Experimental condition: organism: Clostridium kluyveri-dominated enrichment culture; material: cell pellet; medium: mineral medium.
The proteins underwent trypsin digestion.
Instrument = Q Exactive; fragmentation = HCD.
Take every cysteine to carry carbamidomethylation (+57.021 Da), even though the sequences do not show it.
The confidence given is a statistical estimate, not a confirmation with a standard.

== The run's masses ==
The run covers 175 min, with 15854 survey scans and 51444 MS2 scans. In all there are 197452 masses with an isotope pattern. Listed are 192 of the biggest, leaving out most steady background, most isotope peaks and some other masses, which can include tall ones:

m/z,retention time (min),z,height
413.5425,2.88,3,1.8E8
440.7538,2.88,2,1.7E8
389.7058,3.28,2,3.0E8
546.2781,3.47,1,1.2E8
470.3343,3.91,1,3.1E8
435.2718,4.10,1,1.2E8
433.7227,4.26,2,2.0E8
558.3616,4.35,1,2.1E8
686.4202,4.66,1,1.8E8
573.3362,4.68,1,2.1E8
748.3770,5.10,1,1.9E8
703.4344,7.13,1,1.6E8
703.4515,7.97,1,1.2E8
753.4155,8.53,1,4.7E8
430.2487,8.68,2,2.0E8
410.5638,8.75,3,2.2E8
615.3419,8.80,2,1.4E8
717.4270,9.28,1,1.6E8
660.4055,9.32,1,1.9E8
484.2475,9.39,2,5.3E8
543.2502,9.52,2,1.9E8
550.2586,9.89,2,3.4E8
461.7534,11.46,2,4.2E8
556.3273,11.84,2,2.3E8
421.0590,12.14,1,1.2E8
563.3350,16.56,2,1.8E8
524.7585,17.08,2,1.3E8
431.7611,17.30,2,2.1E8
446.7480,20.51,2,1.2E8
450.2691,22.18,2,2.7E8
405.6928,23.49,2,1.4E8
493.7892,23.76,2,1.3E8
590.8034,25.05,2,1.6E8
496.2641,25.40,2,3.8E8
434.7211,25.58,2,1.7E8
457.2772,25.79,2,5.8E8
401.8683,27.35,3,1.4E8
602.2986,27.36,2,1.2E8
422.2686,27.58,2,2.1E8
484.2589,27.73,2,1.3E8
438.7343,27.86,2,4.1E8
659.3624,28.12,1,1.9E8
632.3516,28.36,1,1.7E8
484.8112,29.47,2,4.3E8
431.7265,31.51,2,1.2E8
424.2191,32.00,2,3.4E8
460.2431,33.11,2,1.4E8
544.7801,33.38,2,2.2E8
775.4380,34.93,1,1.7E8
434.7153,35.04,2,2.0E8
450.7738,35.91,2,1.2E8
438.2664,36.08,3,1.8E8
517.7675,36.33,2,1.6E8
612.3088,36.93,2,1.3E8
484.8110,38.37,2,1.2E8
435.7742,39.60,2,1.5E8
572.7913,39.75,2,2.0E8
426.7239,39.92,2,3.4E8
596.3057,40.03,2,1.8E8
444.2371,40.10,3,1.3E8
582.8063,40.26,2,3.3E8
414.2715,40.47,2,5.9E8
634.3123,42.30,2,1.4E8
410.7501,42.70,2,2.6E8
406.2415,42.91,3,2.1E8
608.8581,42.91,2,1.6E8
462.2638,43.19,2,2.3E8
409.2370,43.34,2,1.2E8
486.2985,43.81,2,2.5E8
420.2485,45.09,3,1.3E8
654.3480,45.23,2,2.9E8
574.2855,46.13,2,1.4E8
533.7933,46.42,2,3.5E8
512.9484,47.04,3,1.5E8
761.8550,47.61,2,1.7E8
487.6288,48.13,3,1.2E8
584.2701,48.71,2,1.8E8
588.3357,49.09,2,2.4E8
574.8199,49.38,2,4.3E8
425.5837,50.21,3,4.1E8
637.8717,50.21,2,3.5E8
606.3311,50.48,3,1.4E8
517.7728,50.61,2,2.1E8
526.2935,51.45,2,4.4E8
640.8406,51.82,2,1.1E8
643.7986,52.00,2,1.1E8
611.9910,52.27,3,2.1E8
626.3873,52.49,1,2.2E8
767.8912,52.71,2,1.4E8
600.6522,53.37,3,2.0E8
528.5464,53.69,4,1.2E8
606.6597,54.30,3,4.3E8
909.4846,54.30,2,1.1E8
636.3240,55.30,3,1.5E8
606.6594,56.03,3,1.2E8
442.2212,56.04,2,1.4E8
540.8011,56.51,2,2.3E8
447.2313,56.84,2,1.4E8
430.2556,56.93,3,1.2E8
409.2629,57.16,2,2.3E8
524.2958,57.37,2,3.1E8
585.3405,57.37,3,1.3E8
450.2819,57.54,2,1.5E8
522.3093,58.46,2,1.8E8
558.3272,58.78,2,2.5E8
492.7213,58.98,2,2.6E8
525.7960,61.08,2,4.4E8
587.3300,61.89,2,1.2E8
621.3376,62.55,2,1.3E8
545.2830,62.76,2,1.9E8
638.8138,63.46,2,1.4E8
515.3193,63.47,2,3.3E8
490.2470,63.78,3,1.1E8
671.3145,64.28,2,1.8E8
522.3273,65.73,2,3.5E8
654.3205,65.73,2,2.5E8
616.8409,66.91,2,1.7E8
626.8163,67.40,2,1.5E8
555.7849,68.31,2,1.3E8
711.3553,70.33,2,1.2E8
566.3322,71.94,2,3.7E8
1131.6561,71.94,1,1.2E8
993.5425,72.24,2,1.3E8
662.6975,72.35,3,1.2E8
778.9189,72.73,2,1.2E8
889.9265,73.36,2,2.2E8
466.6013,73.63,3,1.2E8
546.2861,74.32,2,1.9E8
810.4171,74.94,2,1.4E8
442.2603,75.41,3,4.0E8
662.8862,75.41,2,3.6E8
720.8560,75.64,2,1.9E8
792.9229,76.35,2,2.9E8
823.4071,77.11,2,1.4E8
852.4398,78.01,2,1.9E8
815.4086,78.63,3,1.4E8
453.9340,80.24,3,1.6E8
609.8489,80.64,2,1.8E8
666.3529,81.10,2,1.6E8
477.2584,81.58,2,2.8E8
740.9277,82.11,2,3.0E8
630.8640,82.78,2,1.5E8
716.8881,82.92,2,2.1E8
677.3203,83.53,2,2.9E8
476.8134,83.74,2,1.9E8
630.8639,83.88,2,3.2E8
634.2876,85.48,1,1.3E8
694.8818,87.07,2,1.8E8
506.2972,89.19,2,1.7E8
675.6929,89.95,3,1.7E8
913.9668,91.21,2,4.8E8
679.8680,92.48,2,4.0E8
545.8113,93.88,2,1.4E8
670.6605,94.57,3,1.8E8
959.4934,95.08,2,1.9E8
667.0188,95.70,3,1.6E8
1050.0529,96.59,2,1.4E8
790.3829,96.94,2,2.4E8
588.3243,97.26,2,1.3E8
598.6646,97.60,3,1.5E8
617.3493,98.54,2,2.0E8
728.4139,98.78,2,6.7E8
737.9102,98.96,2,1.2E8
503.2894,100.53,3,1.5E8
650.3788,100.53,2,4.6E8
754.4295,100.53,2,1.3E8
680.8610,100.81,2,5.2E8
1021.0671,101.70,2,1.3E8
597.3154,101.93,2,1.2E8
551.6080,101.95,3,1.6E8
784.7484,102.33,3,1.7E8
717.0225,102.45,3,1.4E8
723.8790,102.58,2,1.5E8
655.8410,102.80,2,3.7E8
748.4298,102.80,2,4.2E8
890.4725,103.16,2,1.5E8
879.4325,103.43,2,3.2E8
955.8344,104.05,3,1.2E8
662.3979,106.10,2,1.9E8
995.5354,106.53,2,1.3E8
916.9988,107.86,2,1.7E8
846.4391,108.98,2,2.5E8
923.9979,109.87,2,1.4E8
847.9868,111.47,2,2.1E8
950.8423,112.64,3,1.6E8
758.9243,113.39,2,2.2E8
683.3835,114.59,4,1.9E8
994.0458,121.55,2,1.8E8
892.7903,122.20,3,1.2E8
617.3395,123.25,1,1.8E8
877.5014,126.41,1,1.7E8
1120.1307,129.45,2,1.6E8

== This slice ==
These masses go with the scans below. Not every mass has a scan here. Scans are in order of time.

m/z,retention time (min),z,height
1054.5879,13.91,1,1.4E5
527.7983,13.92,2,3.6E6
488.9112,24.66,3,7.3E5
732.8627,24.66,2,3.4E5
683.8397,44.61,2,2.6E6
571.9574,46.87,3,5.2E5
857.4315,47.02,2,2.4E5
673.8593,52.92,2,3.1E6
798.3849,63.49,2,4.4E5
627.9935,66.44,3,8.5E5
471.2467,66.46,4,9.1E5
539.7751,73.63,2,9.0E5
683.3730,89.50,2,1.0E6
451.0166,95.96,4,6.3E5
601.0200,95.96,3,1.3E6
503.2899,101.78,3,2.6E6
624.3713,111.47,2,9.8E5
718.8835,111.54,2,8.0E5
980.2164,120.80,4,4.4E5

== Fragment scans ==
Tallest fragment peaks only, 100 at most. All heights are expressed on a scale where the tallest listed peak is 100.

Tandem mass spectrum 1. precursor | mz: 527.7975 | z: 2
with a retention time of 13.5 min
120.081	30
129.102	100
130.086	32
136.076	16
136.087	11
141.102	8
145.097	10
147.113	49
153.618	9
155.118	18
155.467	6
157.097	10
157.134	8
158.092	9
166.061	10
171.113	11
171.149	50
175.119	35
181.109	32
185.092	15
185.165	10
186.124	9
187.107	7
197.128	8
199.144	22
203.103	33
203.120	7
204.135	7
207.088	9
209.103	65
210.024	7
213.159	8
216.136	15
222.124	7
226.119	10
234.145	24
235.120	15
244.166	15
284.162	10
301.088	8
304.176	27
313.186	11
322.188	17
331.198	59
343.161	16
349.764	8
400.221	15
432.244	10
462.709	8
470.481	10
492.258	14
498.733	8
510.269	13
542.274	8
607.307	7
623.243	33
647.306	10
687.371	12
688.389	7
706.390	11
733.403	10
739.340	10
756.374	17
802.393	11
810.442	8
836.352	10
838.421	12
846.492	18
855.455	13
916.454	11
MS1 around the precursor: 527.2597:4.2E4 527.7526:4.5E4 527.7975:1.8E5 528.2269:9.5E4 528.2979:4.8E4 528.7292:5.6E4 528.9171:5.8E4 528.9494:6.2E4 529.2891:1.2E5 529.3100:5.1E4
Fragment ions: {"147.113": "y1", "234.145": "y2", "331.198": "y3", "432.244": "y4", "733.403": "y7", "846.492": "y8", "209.103": "b2", "322.188": "b3", "510.269": "b5", "129.102": "y1-H2O", "130.086": "y1-NH3", "216.136": "y2-H2O", "313.186": "y3-H2O", "304.176": "b3-H2O", "492.258": "b5-H2O", "706.390": "b7-H2O", "181.109": "a2"}
Possible identities:
1. HALSTITPSK: confident

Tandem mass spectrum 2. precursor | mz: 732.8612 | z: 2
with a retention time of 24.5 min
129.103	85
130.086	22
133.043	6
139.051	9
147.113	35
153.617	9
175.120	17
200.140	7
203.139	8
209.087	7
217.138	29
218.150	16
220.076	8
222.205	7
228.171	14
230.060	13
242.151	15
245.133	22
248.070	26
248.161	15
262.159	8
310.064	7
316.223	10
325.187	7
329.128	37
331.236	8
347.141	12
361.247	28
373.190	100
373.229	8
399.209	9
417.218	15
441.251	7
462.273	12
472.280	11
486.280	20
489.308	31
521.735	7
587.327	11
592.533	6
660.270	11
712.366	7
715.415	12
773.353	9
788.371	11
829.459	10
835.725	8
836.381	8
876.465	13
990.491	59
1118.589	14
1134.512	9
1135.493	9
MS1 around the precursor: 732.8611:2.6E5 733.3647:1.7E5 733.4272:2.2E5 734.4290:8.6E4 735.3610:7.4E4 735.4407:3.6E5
Fragment ions: {"147.113": "y1", "218.150": "y2", "331.236": "y3", "990.491": "y9", "1118.589": "y10", "248.070": "b2", "347.141": "b3", "1134.512": "b10", "129.103": "y1-H2O", "130.086": "y1-NH3", "200.140": "y2-H2O", "230.060": "b2-H2O", "329.128": "b3-H2O", "133.043": "a1", "220.076": "a2", "660.270": "internal-PTNSME"}
Possible identities:
1. CSVKPTNSMEIAK: probable

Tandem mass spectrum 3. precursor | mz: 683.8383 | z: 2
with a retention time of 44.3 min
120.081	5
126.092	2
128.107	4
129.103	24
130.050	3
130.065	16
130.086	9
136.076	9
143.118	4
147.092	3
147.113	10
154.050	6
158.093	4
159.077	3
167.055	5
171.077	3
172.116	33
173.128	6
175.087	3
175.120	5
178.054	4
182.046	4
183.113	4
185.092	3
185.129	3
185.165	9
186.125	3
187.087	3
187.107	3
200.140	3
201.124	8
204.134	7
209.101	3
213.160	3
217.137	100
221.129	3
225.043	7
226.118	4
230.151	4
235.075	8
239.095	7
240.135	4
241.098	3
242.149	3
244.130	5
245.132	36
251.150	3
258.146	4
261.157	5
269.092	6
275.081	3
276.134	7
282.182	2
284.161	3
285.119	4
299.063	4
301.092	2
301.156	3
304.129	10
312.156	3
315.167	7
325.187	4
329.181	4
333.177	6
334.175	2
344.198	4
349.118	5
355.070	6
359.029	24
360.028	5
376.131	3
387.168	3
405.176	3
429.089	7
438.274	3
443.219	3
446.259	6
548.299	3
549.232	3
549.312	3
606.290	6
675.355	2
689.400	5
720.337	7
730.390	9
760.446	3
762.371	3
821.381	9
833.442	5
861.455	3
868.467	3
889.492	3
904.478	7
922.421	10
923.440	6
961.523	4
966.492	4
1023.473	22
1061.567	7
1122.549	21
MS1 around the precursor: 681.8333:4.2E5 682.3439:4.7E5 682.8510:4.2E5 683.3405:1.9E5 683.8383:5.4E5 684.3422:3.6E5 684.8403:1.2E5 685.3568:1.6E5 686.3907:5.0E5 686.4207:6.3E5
Fragment ions: {"147.113": "y1", "204.134": "y2", "333.177": "y3", "446.259": "y4", "606.290": "y5", "720.337": "y6", "821.381": "y7", "922.421": "y8", "1023.473": "y9", "1122.549": "y10", "245.132": "b2", "344.198": "b3", "129.103": "y1-H2O", "130.086": "y1-NH3", "186.125": "y2-H2O", "187.107": "y2-NH3", "315.167": "y3-H2O", "217.137": "a2", "376.131": "internal-TNC"}
Possible identities:
1. MIVTTTNCIEGK: confident

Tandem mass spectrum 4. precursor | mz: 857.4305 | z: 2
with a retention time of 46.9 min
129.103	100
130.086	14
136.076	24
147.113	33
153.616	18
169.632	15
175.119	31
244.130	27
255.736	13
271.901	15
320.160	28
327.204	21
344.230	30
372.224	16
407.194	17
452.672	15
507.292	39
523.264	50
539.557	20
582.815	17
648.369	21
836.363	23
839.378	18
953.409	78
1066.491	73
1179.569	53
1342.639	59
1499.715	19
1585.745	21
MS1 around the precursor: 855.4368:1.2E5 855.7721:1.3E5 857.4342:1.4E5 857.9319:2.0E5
Fragment ions: {"175.119": "y1", "523.264": "y4", "953.409": "y8", "1066.491": "y9", "1179.569": "y10", "1342.639": "y11", "1585.745": "y14", "372.224": "b4", "648.369": "b6", "344.230": "a4", "244.130": "internal-SGV", "320.160": "internal-GVY", "407.194": "internal-SGVY", "136.076": "Y immonium"}
Possible identities:
1. KSGVYILNNSDAYNR: confident

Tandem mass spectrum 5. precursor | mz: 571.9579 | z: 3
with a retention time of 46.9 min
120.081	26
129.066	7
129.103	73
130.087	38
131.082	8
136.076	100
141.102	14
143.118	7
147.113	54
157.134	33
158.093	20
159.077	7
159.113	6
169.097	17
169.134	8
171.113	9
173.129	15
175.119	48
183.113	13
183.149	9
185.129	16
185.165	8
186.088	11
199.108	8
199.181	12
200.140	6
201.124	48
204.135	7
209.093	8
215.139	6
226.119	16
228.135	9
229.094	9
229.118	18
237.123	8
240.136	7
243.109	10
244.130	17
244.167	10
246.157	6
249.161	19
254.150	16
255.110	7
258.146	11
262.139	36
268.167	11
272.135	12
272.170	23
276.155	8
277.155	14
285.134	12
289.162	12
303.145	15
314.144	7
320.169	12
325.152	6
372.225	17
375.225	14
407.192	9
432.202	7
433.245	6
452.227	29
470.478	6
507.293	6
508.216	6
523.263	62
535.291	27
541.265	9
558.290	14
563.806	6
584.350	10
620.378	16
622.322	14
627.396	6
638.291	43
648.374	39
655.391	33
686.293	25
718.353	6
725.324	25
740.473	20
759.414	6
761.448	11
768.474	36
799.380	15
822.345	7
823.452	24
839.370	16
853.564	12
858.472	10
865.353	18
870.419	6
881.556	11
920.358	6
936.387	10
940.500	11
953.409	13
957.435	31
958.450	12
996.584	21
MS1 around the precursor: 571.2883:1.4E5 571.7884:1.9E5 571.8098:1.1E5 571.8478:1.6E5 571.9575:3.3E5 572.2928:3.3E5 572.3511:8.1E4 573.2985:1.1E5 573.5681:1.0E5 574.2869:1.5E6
The same neutral mass as scan 4, at another charge and at about the same time. Recurring here: that scan's b4, b6, y1, y4 and y8.
Fragment ions: {"175.119": "y1", "289.162": "y2", "452.227": "y3", "523.263": "y4", "262.139": "y4^2", "638.291": "y5", "725.324": "y6", "839.370": "y7", "953.409": "y8", "372.225": "b4", "535.291": "b5", "648.374": "b6", "158.093": "y1-NH3", "272.135": "y2-NH3", "822.345": "y7-NH3", "936.387": "y8-NH3", "199.108": "b2-NH3", "858.472": "b8-NH3", "507.293": "a5", "620.378": "a6", "226.119": "internal-SGV-H2O", "244.130": "internal-SGV", "407.192": "internal-SGVY", "433.245": "internal-GVYI", "136.076": "Y immonium"}
Possible identities:
1. KSGVYILNNSDAYNR: confident

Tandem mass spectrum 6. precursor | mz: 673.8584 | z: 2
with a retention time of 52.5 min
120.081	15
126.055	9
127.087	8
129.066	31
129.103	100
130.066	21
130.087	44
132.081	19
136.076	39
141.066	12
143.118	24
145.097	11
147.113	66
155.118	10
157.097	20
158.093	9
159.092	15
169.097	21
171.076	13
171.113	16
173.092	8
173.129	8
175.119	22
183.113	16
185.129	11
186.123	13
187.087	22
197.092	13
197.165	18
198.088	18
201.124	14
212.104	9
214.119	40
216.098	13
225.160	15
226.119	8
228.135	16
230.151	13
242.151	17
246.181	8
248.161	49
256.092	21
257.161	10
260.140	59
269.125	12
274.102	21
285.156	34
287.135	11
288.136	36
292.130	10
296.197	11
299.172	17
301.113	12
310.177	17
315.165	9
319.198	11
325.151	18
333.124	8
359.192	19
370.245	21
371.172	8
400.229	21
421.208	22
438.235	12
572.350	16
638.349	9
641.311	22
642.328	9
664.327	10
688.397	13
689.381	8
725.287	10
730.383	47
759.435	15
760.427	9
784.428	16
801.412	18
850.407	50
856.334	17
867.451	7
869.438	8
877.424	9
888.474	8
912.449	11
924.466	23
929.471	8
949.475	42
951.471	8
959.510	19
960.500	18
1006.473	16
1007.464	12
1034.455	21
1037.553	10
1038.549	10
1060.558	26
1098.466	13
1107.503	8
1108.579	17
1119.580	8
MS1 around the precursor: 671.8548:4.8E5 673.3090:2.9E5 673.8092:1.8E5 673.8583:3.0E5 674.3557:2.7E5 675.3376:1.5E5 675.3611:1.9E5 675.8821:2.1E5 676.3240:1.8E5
Fragment ions: {"147.113": "y1", "319.198": "y3", "850.407": "y8", "949.475": "y9", "1119.580": "y11", "157.097": "b2", "228.135": "b3", "285.156": "b4", "130.087": "y1-NH3", "201.124": "y2-NH3", "129.103": "a2", "257.161": "a4", "242.151": "internal-AGI", "315.165": "internal-SNL"}
Possible identities:
1. GVAGIVGCSNLTAK: confident

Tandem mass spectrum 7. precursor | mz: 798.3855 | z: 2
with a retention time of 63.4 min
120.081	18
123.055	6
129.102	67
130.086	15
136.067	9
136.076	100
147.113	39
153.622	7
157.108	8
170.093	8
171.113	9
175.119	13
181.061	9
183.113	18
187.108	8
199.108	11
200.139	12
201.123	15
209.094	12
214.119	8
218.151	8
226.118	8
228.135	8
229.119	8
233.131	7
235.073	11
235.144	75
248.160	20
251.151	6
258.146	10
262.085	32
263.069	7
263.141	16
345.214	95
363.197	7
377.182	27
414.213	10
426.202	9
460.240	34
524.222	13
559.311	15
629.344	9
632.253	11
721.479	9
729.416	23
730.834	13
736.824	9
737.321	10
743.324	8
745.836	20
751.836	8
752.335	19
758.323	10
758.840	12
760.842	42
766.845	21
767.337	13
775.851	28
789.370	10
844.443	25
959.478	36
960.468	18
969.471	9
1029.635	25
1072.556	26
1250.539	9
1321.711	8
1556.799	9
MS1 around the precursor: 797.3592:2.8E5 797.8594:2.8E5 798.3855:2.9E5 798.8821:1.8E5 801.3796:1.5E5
Fragment ions: {"147.113": "y1", "248.160": "y2", "345.214": "y3", "460.240": "y4", "559.311": "y5", "729.416": "y7", "844.443": "y8", "959.478": "y9", "1072.556": "y10", "263.141": "b2", "377.182": "b3", "524.222": "b4", "752.335": "b6", "129.102": "y1-H2O", "130.086": "y1-NH3", "414.213": "y8-NH3^2", "235.144": "a2", "789.370": "p-H2O^2", "171.113": "internal-GI", "199.108": "internal-PT", "201.123": "internal-ID-CO", "214.119": "internal-VN", "229.119": "internal-ID", "262.085": "internal-NM[Oxidation]", "136.076": "Y immonium"}
Possible identities:
1. YVNM[Oxidation]IDN[Deamidated]GIVDPTK: confident

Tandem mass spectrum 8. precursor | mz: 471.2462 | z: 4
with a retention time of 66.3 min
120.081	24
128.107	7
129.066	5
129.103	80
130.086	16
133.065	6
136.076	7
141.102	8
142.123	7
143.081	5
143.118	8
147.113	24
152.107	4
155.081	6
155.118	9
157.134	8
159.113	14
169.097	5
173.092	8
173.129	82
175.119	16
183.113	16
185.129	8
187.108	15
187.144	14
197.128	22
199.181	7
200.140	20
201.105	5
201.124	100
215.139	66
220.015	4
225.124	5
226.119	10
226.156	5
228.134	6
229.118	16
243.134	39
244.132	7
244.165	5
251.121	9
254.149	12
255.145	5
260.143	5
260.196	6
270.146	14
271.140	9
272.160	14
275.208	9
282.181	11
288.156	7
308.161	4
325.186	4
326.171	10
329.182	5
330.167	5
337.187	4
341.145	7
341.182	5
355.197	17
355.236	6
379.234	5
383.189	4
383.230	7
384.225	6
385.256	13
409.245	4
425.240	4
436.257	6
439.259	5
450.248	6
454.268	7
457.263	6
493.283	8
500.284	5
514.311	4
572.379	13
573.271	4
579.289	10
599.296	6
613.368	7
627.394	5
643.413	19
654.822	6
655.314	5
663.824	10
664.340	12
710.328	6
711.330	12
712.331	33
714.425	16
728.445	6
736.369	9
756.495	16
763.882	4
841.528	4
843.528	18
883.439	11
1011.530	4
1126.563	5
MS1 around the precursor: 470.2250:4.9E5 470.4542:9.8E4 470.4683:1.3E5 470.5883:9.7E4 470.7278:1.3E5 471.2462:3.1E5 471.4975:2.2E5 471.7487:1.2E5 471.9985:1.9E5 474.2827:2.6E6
Fragment ions: {"147.113": "y1", "275.208": "y2", "493.283": "y4", "736.369": "y6", "883.439": "y7", "1011.530": "y8", "1126.563": "y9", "599.296": "y10^2", "663.824": "y11^2", "763.882": "y13^2", "243.134": "b2", "457.263": "b4", "579.289": "b15^3", "129.103": "y1-H2O", "130.086": "y1-NH3", "654.822": "y11-H2O^2", "655.314": "y11-NH3^2", "225.124": "b2-H2O", "439.259": "b4-H2O", "215.139": "a2", "330.167": "internal-TVE", "120.081": "F immonium"}
Possible identities:
1. LEITVEADKFNESMKK: confident

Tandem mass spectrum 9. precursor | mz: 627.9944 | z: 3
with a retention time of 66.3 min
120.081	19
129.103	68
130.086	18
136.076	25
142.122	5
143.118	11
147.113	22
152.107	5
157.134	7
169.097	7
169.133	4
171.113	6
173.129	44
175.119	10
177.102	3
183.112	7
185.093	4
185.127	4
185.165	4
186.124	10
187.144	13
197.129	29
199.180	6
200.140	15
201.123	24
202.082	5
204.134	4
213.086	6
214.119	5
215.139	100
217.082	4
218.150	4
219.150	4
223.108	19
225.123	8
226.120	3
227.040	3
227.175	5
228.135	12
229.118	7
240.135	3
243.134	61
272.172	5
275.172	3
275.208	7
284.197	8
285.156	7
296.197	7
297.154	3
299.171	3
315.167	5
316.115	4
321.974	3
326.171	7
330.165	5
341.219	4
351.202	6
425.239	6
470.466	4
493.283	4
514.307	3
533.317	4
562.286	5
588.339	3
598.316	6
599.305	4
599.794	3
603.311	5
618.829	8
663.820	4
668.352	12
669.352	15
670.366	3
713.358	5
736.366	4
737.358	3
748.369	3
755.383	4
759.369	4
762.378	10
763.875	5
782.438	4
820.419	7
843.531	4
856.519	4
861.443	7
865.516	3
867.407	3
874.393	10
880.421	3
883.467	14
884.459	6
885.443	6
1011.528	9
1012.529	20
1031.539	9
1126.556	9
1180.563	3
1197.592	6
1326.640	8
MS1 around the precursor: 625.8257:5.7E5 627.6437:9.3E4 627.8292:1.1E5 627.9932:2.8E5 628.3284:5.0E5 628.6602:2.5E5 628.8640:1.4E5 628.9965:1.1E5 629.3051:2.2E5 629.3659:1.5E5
The same neutral mass as scan 8, in a different charge state and at about the same time. Shared peaks include that scan's y2, y4, y6, y8, y9, y10^2, y11^2 and y13^2.
Fragment ions: {"147.113": "y1", "275.208": "y2", "493.283": "y4", "736.366": "y6", "1011.528": "y8", "1126.556": "y9", "1197.592": "y10", "599.305": "y10^2", "1326.640": "y11", "663.820": "y11^2", "713.358": "y12^2", "763.875": "y13^2", "820.419": "y14^2", "243.134": "b2", "129.103": "y1-H2O", "130.086": "y1-NH3", "1180.563": "y10-NH3", "225.123": "b2-H2O", "215.139": "a2", "315.167": "internal-ADK", "316.115": "internal-EAD", "330.165": "internal-TVE", "120.081": "F immonium"}
Possible identities:
1. LEITVEADKFNESMKK: confident

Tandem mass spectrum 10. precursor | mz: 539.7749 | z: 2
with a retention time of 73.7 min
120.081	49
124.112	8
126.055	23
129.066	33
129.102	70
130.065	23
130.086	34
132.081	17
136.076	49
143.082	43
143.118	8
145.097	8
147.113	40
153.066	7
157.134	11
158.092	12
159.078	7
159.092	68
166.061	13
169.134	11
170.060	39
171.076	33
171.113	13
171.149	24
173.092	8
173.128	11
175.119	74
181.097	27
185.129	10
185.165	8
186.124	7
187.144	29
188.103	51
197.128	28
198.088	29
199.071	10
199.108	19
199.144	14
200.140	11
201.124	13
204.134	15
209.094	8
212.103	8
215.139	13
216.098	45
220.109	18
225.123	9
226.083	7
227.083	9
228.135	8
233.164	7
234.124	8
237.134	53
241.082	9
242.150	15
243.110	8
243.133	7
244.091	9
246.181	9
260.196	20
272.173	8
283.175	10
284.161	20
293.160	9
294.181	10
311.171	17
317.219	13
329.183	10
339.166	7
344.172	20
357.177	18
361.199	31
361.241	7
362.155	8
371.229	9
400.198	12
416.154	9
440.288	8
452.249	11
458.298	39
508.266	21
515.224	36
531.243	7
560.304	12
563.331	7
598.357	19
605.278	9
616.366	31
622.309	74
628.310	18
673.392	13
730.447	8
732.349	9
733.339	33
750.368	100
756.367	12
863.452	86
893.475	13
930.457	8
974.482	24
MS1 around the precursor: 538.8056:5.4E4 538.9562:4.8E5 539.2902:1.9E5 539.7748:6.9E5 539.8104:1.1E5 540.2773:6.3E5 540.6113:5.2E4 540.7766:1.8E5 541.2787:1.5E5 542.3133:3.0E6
Fragment ions: {"175.119": "y1", "361.199": "y2", "508.266": "y3", "622.309": "y4", "750.368": "y5", "863.452": "y6", "216.098": "b2", "329.183": "b3", "158.092": "y1-NH3", "344.172": "y2-NH3", "605.278": "y4-NH3", "733.339": "y5-NH3", "198.088": "b2-H2O", "199.071": "b2-NH3", "311.171": "b3-H2O", "188.103": "a2", "120.081": "F immonium", "159.092": "W immonium"}
Possible identities:
1. NTLQNFWR: confident

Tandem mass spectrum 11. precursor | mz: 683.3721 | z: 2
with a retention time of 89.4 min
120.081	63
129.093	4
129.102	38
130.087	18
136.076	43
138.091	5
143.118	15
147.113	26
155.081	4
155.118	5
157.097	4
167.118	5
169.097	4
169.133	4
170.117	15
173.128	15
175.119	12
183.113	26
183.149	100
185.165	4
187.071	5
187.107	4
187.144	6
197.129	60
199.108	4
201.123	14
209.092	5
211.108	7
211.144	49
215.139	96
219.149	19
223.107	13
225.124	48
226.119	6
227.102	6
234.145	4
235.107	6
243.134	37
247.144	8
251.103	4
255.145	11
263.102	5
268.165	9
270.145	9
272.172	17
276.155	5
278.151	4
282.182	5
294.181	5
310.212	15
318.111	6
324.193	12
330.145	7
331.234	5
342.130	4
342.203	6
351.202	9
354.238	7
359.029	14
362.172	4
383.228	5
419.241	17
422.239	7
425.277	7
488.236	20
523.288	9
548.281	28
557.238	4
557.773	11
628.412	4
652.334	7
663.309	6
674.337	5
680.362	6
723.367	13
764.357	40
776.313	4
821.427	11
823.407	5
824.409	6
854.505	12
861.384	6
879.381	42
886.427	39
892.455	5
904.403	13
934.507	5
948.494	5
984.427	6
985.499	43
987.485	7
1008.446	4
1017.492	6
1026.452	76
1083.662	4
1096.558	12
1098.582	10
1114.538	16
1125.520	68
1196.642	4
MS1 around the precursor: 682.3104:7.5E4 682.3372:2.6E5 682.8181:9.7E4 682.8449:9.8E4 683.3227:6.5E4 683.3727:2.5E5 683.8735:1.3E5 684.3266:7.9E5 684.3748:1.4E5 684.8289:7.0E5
Fragment ions: {"147.113": "y1", "294.181": "y2", "351.202": "y3", "422.239": "y4", "523.288": "y5", "652.334": "y6", "723.367": "y7", "886.427": "y8", "985.499": "y9", "1098.582": "y10", "268.165": "b3", "129.102": "y1-H2O", "130.087": "y1-NH3", "143.118": "a2", "310.212": "internal-PIV", "120.081": "F immonium", "136.076": "Y immonium"}
Possible identities:
1. GIPIVYAETAGFK: confident

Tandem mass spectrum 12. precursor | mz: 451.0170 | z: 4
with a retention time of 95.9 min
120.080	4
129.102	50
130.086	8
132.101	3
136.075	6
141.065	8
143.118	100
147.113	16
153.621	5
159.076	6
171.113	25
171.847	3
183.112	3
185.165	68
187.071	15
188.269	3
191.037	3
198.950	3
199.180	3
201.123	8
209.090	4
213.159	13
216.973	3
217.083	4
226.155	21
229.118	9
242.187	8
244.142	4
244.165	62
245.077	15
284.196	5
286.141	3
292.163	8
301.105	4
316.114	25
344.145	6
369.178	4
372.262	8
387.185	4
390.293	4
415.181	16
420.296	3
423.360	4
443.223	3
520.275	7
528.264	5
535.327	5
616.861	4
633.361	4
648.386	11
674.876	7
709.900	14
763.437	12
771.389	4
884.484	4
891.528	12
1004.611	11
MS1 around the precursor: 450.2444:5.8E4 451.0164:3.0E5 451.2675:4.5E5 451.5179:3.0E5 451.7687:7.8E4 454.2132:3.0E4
Fragment ions: {"147.113": "y1", "244.165": "y2", "372.262": "y3", "535.327": "y4", "763.437": "y6", "891.528": "y7", "1004.611": "y8", "616.861": "y10^2", "709.900": "y12^2", "171.113": "b2", "284.196": "b3", "129.102": "y1-H2O", "130.086": "y1-NH3", "226.155": "y2-H2O", "143.118": "a2", "159.076": "internal-AD-CO", "185.165": "internal-VL-CO", "187.071": "internal-AD", "201.123": "internal-EV-CO", "213.159": "internal-VL", "217.083": "internal-DE-CO", "229.118": "internal-EV", "242.187": "internal-LK", "245.077": "internal-DE", "286.141": "internal-VAD", "292.163": "internal-YK", "316.114": "internal-ADE", "344.145": "internal-DEV", "415.181": "internal-VADE", "520.275": "internal-KDLY", "136.075": "Y immonium"}
Possible identities:
1. AVLVADEVLKDLYKPK: confident

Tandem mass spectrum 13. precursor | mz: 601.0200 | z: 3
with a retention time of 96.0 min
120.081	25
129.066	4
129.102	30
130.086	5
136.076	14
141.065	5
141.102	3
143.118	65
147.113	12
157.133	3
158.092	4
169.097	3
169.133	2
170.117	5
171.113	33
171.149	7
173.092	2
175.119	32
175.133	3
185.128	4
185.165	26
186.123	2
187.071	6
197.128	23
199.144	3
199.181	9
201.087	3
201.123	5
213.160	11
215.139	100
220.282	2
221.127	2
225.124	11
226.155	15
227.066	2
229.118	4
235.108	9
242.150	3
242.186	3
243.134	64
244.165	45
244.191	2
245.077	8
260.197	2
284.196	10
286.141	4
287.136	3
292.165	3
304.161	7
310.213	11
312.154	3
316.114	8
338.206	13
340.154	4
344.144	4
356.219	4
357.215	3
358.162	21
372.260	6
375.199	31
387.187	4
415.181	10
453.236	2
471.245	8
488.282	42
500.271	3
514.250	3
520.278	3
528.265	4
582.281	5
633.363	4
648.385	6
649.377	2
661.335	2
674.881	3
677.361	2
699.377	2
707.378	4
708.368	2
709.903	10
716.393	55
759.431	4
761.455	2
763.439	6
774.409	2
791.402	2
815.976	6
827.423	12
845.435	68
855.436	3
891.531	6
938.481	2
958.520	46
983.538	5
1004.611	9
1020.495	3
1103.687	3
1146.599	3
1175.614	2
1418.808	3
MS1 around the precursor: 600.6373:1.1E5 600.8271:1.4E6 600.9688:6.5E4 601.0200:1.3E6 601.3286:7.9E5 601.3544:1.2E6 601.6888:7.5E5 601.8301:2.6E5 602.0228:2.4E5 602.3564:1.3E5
The same neutral mass as scan 12, at another charge and at about the same time. The peaks in common include that scan's b3, y1, y2, y3, y6, y7, y8 and y12^2.
Fragment ions: {"147.113": "y1", "244.165": "y2", "372.260": "y3", "763.439": "y6", "891.531": "y7", "1004.611": "y8", "1103.687": "y9", "709.903": "y12^2", "759.431": "y13^2", "815.976": "y14^2", "171.113": "b2", "284.196": "b3", "129.102": "y1-H2O", "130.086": "y1-NH3", "226.155": "y2-H2O", "143.118": "a2", "286.141": "internal-VAD", "316.114": "internal-ADE", "344.144": "internal-DEV", "357.215": "internal-LKD", "415.181": "internal-VADE", "520.278": "internal-KDLY", "136.076": "Y immonium"}
Possible identities:
1. AVLVADEVLKDLYKPK: confident

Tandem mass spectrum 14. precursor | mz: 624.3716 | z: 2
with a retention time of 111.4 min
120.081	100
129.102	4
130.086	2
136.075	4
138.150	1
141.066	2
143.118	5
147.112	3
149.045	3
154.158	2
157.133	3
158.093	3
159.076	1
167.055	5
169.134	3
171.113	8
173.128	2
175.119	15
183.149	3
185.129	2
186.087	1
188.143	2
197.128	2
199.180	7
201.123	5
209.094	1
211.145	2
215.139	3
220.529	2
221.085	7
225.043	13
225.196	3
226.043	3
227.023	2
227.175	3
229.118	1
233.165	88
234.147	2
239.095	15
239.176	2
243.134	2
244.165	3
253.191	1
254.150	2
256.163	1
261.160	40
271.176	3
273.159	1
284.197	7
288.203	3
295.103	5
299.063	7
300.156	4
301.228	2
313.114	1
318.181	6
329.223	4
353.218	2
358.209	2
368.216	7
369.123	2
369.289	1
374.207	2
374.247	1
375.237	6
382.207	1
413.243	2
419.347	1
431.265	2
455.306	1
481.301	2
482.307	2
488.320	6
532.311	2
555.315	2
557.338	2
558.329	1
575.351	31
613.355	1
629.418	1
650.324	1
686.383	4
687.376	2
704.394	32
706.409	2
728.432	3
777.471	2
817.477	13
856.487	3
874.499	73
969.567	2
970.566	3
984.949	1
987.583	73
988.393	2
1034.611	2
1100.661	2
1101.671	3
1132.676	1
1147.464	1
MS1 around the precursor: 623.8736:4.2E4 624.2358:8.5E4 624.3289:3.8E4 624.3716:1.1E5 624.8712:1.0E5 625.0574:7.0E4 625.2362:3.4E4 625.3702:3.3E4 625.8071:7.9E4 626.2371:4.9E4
Fragment ions: {"175.119": "y1", "288.203": "y2", "375.237": "y3", "488.320": "y4", "575.351": "y5", "704.394": "y6", "817.477": "y7", "874.499": "y8", "987.583": "y9", "1100.661": "y10", "261.160": "b2", "374.247": "b3", "431.265": "b4", "158.093": "y1-NH3", "271.176": "y2-NH3", "358.209": "y3-NH3", "557.338": "y5-H2O", "558.329": "y5-NH3", "686.383": "y6-H2O", "856.487": "y8-H2O", "969.567": "y9-H2O", "970.566": "y9-NH3", "233.165": "a2", "143.118": "internal-LG-CO", "171.113": "internal-LG", "173.128": "internal-SL-CO", "199.180": "internal-LL-CO", "201.123": "internal-SL", "215.139": "internal-LE-CO", "227.175": "internal-LL", "243.134": "internal-LE", "284.197": "internal-LLG", "300.156": "internal-GLE", "413.243": "internal-LGLE", "120.081": "F immonium", "1101.671": "y10 M+1"}
Possible identities:
1. FLLGLESLSLR: confident

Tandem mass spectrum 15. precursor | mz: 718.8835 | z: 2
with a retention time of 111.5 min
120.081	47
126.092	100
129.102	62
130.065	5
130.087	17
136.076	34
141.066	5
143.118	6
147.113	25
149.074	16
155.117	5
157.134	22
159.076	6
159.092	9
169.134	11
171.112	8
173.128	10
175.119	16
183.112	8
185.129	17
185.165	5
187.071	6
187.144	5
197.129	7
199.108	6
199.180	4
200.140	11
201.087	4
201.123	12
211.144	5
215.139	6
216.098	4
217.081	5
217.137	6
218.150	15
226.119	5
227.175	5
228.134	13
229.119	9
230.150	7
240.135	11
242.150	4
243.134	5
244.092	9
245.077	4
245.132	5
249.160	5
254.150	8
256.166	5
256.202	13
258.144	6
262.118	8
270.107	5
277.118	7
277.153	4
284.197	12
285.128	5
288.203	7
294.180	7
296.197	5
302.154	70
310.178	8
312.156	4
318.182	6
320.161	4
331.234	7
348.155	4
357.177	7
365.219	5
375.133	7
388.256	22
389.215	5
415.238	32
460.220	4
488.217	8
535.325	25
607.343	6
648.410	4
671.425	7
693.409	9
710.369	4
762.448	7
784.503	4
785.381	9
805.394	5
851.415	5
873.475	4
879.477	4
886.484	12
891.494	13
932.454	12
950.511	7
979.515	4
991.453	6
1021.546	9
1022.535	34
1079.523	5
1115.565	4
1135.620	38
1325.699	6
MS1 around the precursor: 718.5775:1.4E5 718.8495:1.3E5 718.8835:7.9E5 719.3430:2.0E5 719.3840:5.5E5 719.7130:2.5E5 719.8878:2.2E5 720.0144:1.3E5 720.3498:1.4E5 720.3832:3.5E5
Fragment ions: {"147.113": "y1", "218.150": "y2", "331.234": "y3", "388.256": "y4", "535.325": "y5", "648.410": "y6", "762.448": "y7", "891.494": "y8", "1022.535": "y9", "1135.620": "y10", "302.154": "b2", "415.238": "b3", "129.102": "y1-H2O", "130.087": "y1-NH3", "200.140": "y2-H2O", "201.123": "y2-NH3", "285.128": "b2-NH3", "710.369": "p-NH3^2", "242.150": "internal-GLA", "318.182": "internal-IFG", "357.177": "internal-ENI", "375.133": "internal-MEN", "488.217": "internal-LMEN", "120.081": "F immonium"}
Possible identities:
1. [Acetyl]-MKLMENIFGLAK: likely
2. MK[Acetyl]LMENIFGLAK: unlikely
Too few site-determining ions to place the modification firmly.

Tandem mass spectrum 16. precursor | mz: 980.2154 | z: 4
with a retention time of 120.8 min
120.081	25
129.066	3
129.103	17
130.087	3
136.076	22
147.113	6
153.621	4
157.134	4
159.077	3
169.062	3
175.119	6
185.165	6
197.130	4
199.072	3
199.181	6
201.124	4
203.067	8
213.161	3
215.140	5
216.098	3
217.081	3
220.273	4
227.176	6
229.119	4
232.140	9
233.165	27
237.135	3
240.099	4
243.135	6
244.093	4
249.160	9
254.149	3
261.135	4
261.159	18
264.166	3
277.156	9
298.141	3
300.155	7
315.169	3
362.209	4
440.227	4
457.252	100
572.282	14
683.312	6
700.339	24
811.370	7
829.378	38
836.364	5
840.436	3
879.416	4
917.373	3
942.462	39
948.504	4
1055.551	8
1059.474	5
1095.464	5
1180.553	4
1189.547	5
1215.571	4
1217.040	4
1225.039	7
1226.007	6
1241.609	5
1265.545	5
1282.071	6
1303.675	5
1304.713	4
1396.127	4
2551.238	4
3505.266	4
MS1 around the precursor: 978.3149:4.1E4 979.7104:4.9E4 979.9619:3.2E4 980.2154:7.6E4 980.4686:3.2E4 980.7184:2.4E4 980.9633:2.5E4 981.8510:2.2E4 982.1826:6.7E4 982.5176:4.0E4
Fragment ions: {"175.119": "y1", "232.140": "y2", "457.252": "y4", "572.282": "y5", "700.339": "y6", "829.378": "y7", "942.462": "y8", "1055.551": "y9", "1241.609": "y11", "261.159": "b2", "362.209": "b3", "1225.039": "b22^2", "440.227": "y4-NH3", "683.312": "y6-NH3", "811.370": "y7-H2O", "233.165": "a2", "199.072": "internal-SE-H2O", "199.181": "internal-IL-CO", "201.124": "internal-VT", "203.067": "internal-SD", "215.140": "internal-LE-CO", "216.098": "internal-DQ-CO", "217.081": "internal-SE", "227.176": "internal-IL", "229.119": "internal-LD", "243.135": "internal-LE", "244.093": "internal-DQ", "300.155": "internal-DAI", "120.081": "F immonium"}
Possible identities:
1. LFTSESVTEGHPDKMCDQISDAILDAILEQDPQGR as its M+2 isotope: likely
2. LFTSESVTEGHPDKMCDQ[Deamidated]ISDAILDAILEQDPQGR as its M+1 isotope: unlikely
The extra dalton could be deamidation or an isotope peak.

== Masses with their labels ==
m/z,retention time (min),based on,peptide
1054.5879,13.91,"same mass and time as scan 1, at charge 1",HALSTITPSK
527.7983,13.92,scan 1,HALSTITPSK
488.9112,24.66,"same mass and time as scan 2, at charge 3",CSVKPTNSMEIAK
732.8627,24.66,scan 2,CSVKPTNSMEIAK
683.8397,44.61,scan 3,MIVTTTNCIEGK
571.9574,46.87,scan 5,KSGVYILNNSDAYNR
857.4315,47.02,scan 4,KSGVYILNNSDAYNR
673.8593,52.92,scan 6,GVAGIVGCSNLTAK
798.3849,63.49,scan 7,YVNM[Oxidation]IDN[Deamidated]GIVDPTK
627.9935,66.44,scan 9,LEITVEADKFNESMKK
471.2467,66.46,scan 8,LEITVEADKFNESMKK
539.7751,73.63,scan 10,NTLQNFWR
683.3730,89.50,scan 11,GIPIVYAETAGFK
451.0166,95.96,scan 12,AVLVADEVLKDLYKPK
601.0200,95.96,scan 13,AVLVADEVLKDLYKPK
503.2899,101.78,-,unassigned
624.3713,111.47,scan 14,FLLGLESLSLR
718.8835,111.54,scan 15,[Acetyl]-MKLMENIFGLAK (site uncertain)
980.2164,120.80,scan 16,LFTSESVTEGHPDKMCDQISDAILDAILEQDPQGR as its M+2 isotope (uncertain)